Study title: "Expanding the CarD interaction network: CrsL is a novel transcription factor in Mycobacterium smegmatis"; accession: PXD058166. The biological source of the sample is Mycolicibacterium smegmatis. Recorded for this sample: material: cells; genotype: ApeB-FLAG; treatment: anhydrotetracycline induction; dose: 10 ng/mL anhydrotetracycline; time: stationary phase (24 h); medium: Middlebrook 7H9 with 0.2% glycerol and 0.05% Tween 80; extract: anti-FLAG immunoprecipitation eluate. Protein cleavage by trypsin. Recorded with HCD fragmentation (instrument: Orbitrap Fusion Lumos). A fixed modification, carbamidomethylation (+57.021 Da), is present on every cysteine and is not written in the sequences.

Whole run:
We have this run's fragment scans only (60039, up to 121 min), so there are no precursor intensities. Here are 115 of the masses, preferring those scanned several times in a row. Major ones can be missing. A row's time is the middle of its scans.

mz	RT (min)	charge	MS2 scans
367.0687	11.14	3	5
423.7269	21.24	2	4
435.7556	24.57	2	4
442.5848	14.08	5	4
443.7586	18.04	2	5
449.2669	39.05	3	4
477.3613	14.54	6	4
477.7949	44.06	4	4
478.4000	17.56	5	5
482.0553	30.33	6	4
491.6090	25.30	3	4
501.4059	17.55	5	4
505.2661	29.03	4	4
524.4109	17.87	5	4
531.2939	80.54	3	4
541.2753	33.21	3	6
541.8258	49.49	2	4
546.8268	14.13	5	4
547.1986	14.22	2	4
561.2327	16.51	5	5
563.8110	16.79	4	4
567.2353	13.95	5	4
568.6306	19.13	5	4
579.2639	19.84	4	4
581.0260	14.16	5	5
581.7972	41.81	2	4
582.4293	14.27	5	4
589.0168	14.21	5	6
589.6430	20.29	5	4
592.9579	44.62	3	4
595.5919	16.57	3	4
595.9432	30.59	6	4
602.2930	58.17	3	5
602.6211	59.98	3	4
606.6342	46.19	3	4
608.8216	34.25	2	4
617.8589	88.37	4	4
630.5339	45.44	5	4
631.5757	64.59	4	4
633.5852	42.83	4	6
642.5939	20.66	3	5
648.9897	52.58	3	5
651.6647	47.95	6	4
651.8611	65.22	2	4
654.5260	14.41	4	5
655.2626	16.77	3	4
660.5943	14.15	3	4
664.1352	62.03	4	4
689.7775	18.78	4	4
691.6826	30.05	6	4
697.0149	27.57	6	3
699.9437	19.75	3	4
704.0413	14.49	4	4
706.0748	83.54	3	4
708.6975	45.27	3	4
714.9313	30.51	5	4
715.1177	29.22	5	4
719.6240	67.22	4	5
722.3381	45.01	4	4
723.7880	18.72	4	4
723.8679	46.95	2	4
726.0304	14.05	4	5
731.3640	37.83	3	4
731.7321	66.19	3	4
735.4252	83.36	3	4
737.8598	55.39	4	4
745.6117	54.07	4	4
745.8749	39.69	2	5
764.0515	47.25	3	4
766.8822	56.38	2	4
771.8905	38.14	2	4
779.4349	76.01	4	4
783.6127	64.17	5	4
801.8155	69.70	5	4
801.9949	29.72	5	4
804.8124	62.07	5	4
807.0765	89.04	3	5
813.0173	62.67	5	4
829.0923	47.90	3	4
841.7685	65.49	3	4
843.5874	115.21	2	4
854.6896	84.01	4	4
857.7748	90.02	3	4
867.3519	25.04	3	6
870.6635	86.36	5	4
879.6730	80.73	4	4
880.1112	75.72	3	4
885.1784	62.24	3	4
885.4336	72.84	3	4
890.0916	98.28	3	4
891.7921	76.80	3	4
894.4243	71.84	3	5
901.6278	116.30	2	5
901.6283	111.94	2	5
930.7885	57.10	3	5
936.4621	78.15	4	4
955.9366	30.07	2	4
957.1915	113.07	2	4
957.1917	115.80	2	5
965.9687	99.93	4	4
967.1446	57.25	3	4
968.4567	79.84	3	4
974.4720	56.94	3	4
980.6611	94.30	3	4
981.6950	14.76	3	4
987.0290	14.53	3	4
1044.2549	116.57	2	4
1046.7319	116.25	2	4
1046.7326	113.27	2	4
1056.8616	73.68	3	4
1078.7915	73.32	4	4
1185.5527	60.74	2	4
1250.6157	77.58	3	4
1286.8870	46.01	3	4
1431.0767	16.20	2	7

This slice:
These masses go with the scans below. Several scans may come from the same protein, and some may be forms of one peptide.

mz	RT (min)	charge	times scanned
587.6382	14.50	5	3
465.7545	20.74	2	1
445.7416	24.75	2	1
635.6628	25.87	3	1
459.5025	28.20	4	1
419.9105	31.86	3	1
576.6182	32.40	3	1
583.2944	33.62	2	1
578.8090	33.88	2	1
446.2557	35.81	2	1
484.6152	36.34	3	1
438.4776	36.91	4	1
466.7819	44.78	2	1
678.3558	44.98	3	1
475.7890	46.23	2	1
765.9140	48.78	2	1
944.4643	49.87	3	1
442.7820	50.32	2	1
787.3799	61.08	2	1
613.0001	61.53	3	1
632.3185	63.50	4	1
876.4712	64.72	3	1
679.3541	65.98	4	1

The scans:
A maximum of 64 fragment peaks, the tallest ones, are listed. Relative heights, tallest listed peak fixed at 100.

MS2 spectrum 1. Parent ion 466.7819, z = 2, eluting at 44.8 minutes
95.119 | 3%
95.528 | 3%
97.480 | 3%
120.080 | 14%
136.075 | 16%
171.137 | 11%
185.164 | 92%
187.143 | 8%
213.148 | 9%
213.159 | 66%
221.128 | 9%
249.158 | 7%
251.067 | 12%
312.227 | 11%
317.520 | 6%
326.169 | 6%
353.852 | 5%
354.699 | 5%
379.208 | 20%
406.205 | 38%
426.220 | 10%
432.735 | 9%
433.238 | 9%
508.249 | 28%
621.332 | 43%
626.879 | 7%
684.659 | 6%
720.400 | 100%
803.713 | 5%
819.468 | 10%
Ions assigned: 720.400 is y6; 185.164 is a2; 213.159 is b2; 621.332 is y5; 508.249 is y4; 379.208 is y3; 120.080 is immonium F; 312.227 is b3; 819.468 is y7
Best hit: IVVLEFGR [secure, 99%]
Source protein: Branched-chain amino acid ABC transporter (LivG) (MSMEI_3167, I7FDP2)

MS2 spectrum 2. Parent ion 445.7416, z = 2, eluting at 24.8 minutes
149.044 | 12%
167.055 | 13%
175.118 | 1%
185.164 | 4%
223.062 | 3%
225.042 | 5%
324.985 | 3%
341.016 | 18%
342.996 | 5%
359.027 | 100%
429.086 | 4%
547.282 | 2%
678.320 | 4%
Ions assigned: 185.164 is a2; 678.320 is y6; 547.282 is y5; 175.118 is y1
Best hit: LVMGVTDR [probable, 90%]
Source protein: Branched-chain amino acid ABC transporter (LivG) (MSMEI_3167, I7FDP2)

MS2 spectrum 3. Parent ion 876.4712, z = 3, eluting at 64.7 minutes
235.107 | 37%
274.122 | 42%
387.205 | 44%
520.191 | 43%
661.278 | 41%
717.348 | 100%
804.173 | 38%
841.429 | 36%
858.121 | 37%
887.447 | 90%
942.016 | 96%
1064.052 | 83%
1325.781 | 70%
Ions assigned: 942.016 is y18++; 1064.052 is y20++; 1325.781 is y12; 387.205 is b3; 274.122 is internal LC
Best hit: LLCLDEPAAGFNPSEKAALIDLIR isolated at M+1 [uncertain, 60%]; else other [uncertain, 40%]
Source protein: Branched-chain amino acid ABC transporter (LivG) (MSMEI_3167, I7FDP2), if the peptide is right

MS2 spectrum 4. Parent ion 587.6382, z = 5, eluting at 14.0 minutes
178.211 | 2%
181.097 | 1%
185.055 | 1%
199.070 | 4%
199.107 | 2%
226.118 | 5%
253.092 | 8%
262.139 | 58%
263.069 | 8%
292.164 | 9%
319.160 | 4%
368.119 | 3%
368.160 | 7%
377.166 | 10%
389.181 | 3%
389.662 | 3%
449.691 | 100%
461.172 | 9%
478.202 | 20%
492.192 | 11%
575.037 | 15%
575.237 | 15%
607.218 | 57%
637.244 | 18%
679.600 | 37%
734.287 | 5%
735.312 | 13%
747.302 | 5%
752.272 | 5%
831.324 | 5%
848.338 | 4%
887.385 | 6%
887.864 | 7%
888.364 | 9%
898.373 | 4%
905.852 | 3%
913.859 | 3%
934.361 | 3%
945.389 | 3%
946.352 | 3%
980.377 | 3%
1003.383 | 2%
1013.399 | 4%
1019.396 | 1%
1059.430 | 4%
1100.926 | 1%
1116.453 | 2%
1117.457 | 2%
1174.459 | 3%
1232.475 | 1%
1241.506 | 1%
Ions assigned: none
Best hit: no peptide assigned

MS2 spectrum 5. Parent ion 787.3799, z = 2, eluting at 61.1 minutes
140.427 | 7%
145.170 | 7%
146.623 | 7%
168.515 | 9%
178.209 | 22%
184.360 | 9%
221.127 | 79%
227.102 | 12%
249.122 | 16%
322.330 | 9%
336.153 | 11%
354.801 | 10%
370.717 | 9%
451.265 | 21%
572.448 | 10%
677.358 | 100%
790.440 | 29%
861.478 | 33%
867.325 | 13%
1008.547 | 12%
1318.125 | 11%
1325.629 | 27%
Ions assigned: 677.358 is y5; 221.127 is a2; 861.478 is y7; 790.440 is y6; 1325.629 is y11; 451.265 is y3; 249.122 is b2; 1008.547 is y8; 227.102 is internal PE; 336.153 is b3
Best hit: TFSDDFALPEYRL [secure, 99%]
Source protein: Monooxygenase (MSMEG_1980, A0QTV6)

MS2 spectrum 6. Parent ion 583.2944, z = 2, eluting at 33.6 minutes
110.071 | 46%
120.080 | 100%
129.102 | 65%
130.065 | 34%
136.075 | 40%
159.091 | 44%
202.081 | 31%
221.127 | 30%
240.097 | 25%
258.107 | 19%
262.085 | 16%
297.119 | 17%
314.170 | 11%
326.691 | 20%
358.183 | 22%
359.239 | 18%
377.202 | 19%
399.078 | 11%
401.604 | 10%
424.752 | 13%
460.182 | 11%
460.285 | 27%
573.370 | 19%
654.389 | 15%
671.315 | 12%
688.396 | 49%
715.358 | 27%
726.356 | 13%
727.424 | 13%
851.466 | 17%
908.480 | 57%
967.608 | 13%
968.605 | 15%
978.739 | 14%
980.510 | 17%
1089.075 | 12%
Ions assigned: 908.480 is y8; 688.396 is y6; 136.075 is immonium Y; 460.285 is y4; 240.097 is b2-H2O; 258.107 is b2; 573.370 is y5; 359.239 is y3; 297.119 is b3-H2O; 851.466 is y7; 460.182 is b4-H2O
Best hit: EQGYDITAIR [secure, 99%]
Source protein: Monooxygenase (MSMEG_1980, A0QTV6)

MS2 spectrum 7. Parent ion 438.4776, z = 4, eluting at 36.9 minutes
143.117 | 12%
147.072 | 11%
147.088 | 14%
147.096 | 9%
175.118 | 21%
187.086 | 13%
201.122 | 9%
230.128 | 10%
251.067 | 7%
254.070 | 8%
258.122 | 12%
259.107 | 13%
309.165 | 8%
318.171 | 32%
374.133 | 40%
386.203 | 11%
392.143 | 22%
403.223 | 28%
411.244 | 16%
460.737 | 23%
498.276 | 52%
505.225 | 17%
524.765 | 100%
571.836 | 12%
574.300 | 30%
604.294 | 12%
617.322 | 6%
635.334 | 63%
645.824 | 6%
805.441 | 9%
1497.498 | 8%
Ions assigned: 524.765 is y10++; 635.334 is y5; 498.276 is y4; 374.133 is b3-H2O; 318.171 is y5++; 574.300 is y11++; 403.223 is y7++; 460.737 is y8++; 392.143 is b3; 175.118 is y1; 505.225 is b4; 411.244 is y3; 259.107 is b2-H2O; 604.294 is b5; 805.441 is y7; 309.165 is y5-H2O++; 617.322 is y5-H2O
Best hit: EFDLVVGADGLHSHVR [secure, 99%]
Source protein: Monooxygenase (MSMEG_1980, A0QTV6)

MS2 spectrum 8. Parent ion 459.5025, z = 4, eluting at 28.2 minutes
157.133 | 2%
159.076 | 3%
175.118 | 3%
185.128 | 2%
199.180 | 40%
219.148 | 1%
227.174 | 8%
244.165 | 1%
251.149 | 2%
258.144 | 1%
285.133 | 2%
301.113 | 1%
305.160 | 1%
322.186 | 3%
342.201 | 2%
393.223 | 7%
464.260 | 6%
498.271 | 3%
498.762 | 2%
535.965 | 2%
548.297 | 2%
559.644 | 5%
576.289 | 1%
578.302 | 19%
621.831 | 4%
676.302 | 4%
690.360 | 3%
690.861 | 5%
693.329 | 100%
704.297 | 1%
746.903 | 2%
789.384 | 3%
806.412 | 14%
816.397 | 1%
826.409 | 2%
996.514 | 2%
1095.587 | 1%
Ions assigned: 559.644 is y15+++; 690.861 is y12++ iso1; 621.831 is y11++; 159.076 is b2; 690.360 is y12++; 498.271 is y13+++; 746.903 is y13++; 548.297 is y10++; 535.965 is y14+++; 498.762 is y9++; 996.514 is y9; 826.409 is y7; 1095.587 is y10; 258.144 is y2-H2O
Best hit: SAALLHFVGIAHRGEEK [probable, 90%]
Source protein: Branched-chain amino acid ABC transporter (LivG) (MSMEI_3167, I7FDP2)
Looks chimeric with: LIDNAAFR (2+, m/z 460.25): 175.118 is y1; 227.174 is b2; 322.186 is y2; 342.201 is b3; 393.223 is y3; 464.260 is y4; 578.302 is y5; 693.329 is y6; 806.412 is y7

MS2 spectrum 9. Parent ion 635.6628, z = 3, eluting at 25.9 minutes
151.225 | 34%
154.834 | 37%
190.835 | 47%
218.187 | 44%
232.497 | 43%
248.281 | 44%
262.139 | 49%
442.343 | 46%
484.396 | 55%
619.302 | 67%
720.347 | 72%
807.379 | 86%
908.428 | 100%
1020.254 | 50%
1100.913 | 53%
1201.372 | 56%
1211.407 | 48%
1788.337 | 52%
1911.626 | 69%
Ions assigned: 908.428 is y8; 807.379 is y7; 720.347 is y6; 619.302 is y5
Best hit: GKIVCTLGPATSTDETVR [uncertain, 60%]; else other [uncertain, 40%]
Source protein: Pyruvate kinase (pyk, I7GAS3), if the peptide is right

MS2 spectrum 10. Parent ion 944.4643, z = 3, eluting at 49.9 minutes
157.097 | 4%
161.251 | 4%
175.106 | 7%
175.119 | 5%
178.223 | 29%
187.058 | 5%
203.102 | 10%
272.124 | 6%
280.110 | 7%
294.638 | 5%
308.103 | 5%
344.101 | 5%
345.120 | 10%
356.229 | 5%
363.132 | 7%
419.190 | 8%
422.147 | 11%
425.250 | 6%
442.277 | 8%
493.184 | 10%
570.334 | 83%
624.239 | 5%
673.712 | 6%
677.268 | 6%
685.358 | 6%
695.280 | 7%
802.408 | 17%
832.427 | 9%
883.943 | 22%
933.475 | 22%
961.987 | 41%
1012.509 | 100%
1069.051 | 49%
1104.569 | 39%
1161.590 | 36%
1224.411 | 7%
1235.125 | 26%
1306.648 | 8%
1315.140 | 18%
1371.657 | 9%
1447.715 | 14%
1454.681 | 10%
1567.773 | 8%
Ions assigned: 1012.509 is y20++; 570.334 is y6; 1069.051 is y21++; 961.987 is y19++; 1104.569 is y22++; 1161.590 is y23++; 1235.125 is y24++; 933.475 is y9; 883.943 is y17++; 1315.140 is y25++; 802.408 is y16++; 1447.715 is y15; 422.147 is internal CFN; 203.102 is b2; 345.120 is b3-H2O; 493.184 is internal CFNA; 832.427 is y8; 442.277 is y4; 695.280 is b6; 363.132 is b3; 175.106 is a2; 280.110 is internal CF-CO; 685.358 is y7; 425.250 is y4-NH3; 272.124 is internal PSS; 677.268 is b6-H2O; 624.239 is b5; 308.103 is internal CF; 175.119 is y1; 157.097 is internal GV
Best hit: TTCFNAITGVYRPSSGSVTFDGAPLGR [secure, 99%]
Source protein: Branched-chain amino acid ABC transporter (LivG) (MSMEI_3167, I7FDP2)

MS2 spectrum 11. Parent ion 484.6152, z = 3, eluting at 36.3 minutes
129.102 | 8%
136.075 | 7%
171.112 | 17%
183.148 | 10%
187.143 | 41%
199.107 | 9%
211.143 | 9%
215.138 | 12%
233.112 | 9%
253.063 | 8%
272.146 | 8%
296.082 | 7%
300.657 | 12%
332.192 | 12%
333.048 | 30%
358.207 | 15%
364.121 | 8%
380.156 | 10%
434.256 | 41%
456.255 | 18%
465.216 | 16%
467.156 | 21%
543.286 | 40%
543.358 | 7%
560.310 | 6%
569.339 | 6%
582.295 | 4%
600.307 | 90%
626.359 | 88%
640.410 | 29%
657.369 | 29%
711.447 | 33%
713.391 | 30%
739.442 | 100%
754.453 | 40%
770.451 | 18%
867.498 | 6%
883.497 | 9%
Ions assigned: 739.442 is b7; 600.307 is y7; 626.359 is b6; 543.286 is y6; 711.447 is a7; 713.391 is y8; 456.255 is b4; 171.112 is internal LG; 332.192 is y4; 300.657 is y7++; 883.497 is y10; 272.146 is y6++; 129.102 is y1-H2O; 569.339 is b5
Best hit: RGEILGLIGPNGAGK [secure, 99%]
Source protein: Branched-chain amino acid ABC transporter (LivG) (MSMEI_3167, I7FDP2)

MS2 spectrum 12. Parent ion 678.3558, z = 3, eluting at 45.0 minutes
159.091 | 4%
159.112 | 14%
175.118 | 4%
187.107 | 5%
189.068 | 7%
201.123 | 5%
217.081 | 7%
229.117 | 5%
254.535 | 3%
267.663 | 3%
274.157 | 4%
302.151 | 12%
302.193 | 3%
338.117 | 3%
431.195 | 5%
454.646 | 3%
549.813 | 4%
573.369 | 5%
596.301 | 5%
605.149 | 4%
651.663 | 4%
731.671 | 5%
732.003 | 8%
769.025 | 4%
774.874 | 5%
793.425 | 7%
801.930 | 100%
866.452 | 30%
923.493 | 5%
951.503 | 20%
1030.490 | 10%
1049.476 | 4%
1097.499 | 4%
Ions assigned: 801.930 is y14++; 866.452 is y15++; 951.503 is y17++; 302.151 is b3; 189.068 is b2; 431.195 is b4; 573.369 is y5; 201.123 is internal DI-CO; 229.117 is internal DI; 175.118 is y1; 274.157 is a3
Best hit: MGIEPALREQGYDITAIR [probable, 90%]
Source protein: Monooxygenase (MSMEG_1980, A0QTV6)

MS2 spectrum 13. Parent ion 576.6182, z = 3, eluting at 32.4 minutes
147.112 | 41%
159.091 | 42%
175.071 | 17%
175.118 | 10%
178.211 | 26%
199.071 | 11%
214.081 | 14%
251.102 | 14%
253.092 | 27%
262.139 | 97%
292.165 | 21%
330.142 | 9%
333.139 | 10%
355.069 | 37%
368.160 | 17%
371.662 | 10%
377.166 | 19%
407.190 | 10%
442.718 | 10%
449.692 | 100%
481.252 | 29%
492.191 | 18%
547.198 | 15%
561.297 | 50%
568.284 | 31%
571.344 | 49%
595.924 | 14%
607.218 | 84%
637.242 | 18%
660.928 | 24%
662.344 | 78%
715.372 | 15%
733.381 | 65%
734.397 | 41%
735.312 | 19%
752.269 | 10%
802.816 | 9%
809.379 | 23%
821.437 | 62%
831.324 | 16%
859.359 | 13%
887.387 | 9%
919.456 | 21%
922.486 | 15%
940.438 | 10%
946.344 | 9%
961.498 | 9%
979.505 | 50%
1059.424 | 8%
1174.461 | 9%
Ions assigned: 662.344 is y6; 733.381 is y7; 561.297 is y5; 159.091 is immonium W; 809.379 is b7; 919.456 is y8; 715.372 is y7-H2O; 175.118 is y1
Best hit: FKDGPTYWATGETVR [probable, 90%]
Source protein: Pyruvate kinase (pyk, I7GAS3)
Looks chimeric with: SSGTSYPDVLK (2+, m/z 577.29): 147.112 is y1; 175.071 is b2; 333.139 is b4; 571.344 is y5; 821.437 is y7; 922.486 is y8; 979.505 is y9

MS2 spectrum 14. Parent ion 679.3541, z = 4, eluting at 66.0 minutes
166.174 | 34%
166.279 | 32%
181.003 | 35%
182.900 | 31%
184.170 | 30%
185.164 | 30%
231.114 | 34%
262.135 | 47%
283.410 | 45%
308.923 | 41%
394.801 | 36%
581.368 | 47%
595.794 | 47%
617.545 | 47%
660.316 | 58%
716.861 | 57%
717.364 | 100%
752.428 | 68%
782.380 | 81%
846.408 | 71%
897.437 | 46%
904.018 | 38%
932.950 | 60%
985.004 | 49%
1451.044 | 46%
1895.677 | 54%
Ions assigned: 782.380 is y13++; 846.408 is y14++; 752.428 is b7; 660.316 is y11++; 716.861 is y12++; 595.794 is y10++
Best hit: ENAKPVIVATQMLESMIENSRPTR [probable, 90%]
Source protein: Pyruvate kinase (pyk, I7GAS3)

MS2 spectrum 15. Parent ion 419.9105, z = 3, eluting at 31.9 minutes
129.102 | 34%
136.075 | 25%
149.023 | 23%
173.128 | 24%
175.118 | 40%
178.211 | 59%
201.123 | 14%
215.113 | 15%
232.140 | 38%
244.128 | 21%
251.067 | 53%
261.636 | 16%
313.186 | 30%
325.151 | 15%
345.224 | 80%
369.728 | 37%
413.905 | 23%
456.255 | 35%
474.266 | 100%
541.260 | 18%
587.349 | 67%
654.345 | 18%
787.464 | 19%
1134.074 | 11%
Ions assigned: 474.266 is y4; 345.224 is y3; 587.349 is y5; 175.118 is y1; 232.140 is y2; 456.255 is y4-H2O; 173.128 is internal SL-CO; 413.905 is p-H2O+++; 244.128 is internal DK; 787.464 is y7; 541.260 is b5-NH3; 654.345 is b6-NH3; 325.151 is b3-H2O; 215.113 is y2-NH3; 201.123 is internal SL
Best hit: QVDKSLLELGR [secure, 99%]
Source protein: Pyruvate kinase (pyk, I7GAS3)

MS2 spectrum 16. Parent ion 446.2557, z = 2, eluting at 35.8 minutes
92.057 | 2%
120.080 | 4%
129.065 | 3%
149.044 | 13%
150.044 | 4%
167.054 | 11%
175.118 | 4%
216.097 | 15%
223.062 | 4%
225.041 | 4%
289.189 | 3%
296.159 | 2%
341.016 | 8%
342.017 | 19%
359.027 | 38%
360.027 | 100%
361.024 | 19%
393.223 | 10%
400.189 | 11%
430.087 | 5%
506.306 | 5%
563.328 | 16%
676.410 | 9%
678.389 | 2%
Ions assigned: 563.328 is y5; 216.097 is b2; 393.223 is y3; 676.410 is y6; 506.306 is y4; 120.080 is immonium F; 175.118 is y1
Best hit: TNLGIAFR [secure, 99%]
Source protein: Monooxygenase (MSMEG_1980, A0QTV6)

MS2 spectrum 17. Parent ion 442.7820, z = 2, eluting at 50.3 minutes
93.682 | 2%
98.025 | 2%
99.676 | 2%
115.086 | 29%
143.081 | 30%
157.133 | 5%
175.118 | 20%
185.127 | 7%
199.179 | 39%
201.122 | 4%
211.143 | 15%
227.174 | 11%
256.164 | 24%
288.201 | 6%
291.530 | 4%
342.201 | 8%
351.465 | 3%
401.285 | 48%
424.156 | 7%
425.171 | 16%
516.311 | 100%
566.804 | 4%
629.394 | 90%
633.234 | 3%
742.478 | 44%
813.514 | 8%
Ions assigned: 516.311 is y4; 629.394 is y5; 401.285 is y3; 742.478 is y6; 199.179 is internal LI-CO; 143.081 is b2; 115.086 is a2; 256.164 is b3; 175.118 is y1; 227.174 is internal LI; 342.201 is internal LID; 813.514 is y7; 185.127 is internal AL; 288.201 is y2; 157.133 is internal AL-CO
Best hit: AALIDLIR [secure, 99%]
Source protein: Branched-chain amino acid ABC transporter (LivG) (MSMEI_3167, I7FDP2)

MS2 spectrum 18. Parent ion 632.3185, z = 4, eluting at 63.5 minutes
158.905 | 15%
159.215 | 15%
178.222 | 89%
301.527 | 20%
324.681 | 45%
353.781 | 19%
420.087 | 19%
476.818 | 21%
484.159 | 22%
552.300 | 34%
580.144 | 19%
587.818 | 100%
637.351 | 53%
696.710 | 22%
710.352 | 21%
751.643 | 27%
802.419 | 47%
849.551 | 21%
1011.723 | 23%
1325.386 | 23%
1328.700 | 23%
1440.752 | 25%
Ions assigned: 587.818 is y11++; 637.351 is y12++; 802.419 is y15++; 324.681 is y5++; 552.300 is y10++
Best hit: APDPEHYLGCLVAAAVVDGYRPR [uncertain, 60%]; else other [uncertain, 40%]
Source protein: Monooxygenase (MSMEG_1980, A0QTV6), if the peptide is right

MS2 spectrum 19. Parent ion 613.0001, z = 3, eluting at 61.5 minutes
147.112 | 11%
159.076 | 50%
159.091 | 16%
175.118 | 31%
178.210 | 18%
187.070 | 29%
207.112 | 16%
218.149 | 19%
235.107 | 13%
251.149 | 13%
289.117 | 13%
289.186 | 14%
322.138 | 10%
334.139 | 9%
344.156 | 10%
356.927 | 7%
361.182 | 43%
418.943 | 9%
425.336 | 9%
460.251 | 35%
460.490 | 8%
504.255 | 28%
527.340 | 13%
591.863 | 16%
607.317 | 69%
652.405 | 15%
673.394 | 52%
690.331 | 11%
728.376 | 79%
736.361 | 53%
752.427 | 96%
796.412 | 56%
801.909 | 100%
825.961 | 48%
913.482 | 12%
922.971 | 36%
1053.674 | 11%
Ions assigned: 801.909 is b15-NH3++; 752.427 is y14++; 607.317 is p-NH3+++; 673.394 is y12++; 159.076 is a2; 825.961 is y15++; 187.070 is b2; 218.149 is y2; 591.863 is y11++; 207.112 is internal FS-CO; 289.186 is y3; 527.340 is y10++; 235.107 is internal FS; 147.112 is y1; 1053.674 is y10; 322.138 is internal SAY; 334.139 is b3
Best hit: DAFSAYETALRPLIAAK [secure, 99%]
Source protein: Monooxygenase (MSMEG_1980, A0QTV6)

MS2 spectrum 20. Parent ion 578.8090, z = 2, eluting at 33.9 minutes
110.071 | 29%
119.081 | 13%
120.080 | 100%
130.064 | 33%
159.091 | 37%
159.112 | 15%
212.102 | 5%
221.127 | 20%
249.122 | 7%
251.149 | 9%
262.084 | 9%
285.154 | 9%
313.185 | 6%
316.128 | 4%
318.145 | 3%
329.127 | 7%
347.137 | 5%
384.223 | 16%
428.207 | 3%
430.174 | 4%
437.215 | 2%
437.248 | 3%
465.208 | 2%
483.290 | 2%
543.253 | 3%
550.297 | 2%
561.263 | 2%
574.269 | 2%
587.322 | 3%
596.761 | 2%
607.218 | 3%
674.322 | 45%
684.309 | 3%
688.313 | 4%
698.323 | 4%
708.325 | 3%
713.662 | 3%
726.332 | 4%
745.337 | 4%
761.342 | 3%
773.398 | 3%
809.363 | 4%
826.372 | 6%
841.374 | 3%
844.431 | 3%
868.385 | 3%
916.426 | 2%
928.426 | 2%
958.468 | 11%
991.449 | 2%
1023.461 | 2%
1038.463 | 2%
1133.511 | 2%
Ions assigned: 674.322 is y5; 159.091 is immonium W; 384.223 is b4; 958.468 is y8; 285.154 is internal VNA; 313.185 is b3; 773.398 is y6; 844.431 is y7; 483.290 is b5
Best hit: VVNAVPWTDR [probable, 90%]
Source protein: Monooxygenase (MSMEG_1980, A0QTV6)

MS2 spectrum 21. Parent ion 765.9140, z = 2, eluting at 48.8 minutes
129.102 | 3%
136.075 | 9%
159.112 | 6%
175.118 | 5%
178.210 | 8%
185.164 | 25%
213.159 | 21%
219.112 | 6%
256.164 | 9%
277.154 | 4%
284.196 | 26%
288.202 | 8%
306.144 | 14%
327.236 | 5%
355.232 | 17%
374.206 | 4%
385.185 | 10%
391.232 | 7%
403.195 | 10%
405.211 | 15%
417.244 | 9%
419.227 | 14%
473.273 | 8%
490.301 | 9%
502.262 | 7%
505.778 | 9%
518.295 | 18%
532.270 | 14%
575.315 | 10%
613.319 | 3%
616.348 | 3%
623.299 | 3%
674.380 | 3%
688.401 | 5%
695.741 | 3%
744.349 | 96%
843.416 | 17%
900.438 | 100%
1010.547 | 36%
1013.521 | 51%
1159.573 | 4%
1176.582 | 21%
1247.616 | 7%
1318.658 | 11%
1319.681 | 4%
Ions assigned: 900.438 is y8; 744.349 is y6; 1013.521 is y9; 284.196 is b3; 185.164 is a2; 213.159 is b2; 1176.582 is y10; 518.295 is b5; 843.416 is y7; 355.232 is b4; 405.211 is internal AYLG; 306.144 is internal AAY; 419.227 is internal IAAY; 532.270 is y4; 1318.658 is y12; 136.075 is immonium Y; 256.164 is internal IAA; 417.244 is y3; 490.301 is a5; 288.202 is y2; 1247.616 is y11; 688.401 is b7; 327.236 is a4; 175.118 is y1; 277.154 is internal YL
Best hit: VIAAYLGVPDDEIR [secure, 99%]
Source protein: Branched-chain amino acid ABC transporter (LivG) (MSMEI_3167, I7FDP2)

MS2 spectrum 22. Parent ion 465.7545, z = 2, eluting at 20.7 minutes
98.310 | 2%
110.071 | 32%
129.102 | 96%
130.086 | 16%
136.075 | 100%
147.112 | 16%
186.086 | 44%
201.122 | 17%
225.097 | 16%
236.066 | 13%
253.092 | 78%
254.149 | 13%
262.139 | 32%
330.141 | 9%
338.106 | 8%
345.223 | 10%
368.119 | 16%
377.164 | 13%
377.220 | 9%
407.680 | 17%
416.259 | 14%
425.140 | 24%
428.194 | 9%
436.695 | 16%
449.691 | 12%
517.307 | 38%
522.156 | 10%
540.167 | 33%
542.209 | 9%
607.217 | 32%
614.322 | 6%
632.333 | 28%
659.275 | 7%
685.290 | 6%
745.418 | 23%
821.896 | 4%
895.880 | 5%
Ions assigned: 186.086 is b2; 517.307 is y5; 632.333 is y6; 745.418 is y7; 416.259 is y4; 345.223 is y3; 614.322 is y6-H2O
Best hit: ANLDTAGIR [secure, 99%]
Source protein: Monooxygenase (MSMEG_1980, A0QTV6)

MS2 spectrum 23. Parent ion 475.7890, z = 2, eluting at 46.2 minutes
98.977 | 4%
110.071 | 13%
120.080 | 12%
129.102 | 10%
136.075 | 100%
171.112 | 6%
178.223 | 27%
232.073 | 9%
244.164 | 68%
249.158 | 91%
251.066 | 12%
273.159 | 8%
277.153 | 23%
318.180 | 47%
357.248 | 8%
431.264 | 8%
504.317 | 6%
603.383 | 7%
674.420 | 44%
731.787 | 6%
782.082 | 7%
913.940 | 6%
Ions assigned: 136.075 is immonium Y; 249.158 is a2; 244.164 is y2; 318.180 is internal AVF; 674.420 is y6; 277.153 is b2; 120.080 is immonium F; 129.102 is y1-H2O; 431.264 is internal LAVF; 357.248 is y3; 603.383 is y5; 171.112 is internal AV; 504.317 is y4
Best hit: YLAVFIPK [secure, 99%]
Source protein: Monooxygenase (MSMEG_1980, A0QTV6)

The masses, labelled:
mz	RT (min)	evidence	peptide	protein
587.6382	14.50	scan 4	no label	-
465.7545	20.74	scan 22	ANLDTAGIR	Monooxygenase (A0QTV6)
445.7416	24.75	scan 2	LVMGVTDR	Branched-chain amino acid ABC transporter (LivG) (I7FDP2)
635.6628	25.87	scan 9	GKIVCTLGPATSTDETVR (uncertain)	pyk, if the peptide is right
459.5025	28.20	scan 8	SAALLHFVGIAHRGEEK	Branched-chain amino acid ABC transporter (LivG) (I7FDP2)
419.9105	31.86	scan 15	QVDKSLLELGR	pyk
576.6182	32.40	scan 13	FKDGPTYWATGETVR	pyk
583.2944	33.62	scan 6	EQGYDITAIR	Monooxygenase (A0QTV6)
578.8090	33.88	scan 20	VVNAVPWTDR	Monooxygenase (A0QTV6)
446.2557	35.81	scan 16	TNLGIAFR	Monooxygenase (A0QTV6)
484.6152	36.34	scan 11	RGEILGLIGPNGAGK	Branched-chain amino acid ABC transporter (LivG) (I7FDP2)
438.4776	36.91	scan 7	EFDLVVGADGLHSHVR	Monooxygenase (A0QTV6)
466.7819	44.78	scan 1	IVVLEFGR	Branched-chain amino acid ABC transporter (LivG) (I7FDP2)
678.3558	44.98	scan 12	MGIEPALREQGYDITAIR	Monooxygenase (A0QTV6)
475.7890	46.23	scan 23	YLAVFIPK	Monooxygenase (A0QTV6)
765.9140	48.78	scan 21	VIAAYLGVPDDEIR	Branched-chain amino acid ABC transporter (LivG) (I7FDP2)
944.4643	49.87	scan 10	TTCFNAITGVYRPSSGSVTFDGAPLGR	Branched-chain amino acid ABC transporter (LivG) (I7FDP2)
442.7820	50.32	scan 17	AALIDLIR	Branched-chain amino acid ABC transporter (LivG) (I7FDP2)
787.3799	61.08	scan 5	TFSDDFALPEYRL	Monooxygenase (A0QTV6)
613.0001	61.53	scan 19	DAFSAYETALRPLIAAK	Monooxygenase (A0QTV6)
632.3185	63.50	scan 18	APDPEHYLGCLVAAAVVDGYRPR (uncertain)	Monooxygenase (A0QTV6), if the peptide is right
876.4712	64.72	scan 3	LLCLDEPAAGFNPSEKAALIDLIR isolated at M+1 (uncertain)	Branched-chain amino acid ABC transporter (LivG) (I7FDP2), if the peptide is right
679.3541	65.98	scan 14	ENAKPVIVATQMLESMIENSRPTR	pyk

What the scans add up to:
- Scans 1, 2, 8, 10, 11, 17 and 21: 7 peptides of Branched-chain amino acid ABC transporter (LivG) (MSMEI_3167, I7FDP2). These scans cover residues 55-96, 159-175, 215-222, 240-255 and 271-284 of its 284 residues. Scan 3 may belong here too.
- Scans 5, 6, 7, 12, 16, 19, 20, 22 and 23: 9 peptides of Monooxygenase (MSMEG_1980, A0QTV6). These scans cover residues 55-72, 82-90, 146-161, 321-337, 344-359, 365-374 and 379-391 of its 391 residues. Scan 18 may belong here too.
- Scans 13, 14 and 15: 3 peptides of Pyruvate kinase (pyk, I7GAS3). These scans cover residues 78-92, 267-290 and 428-438 of its 472 residues. Scan 9 may belong here too.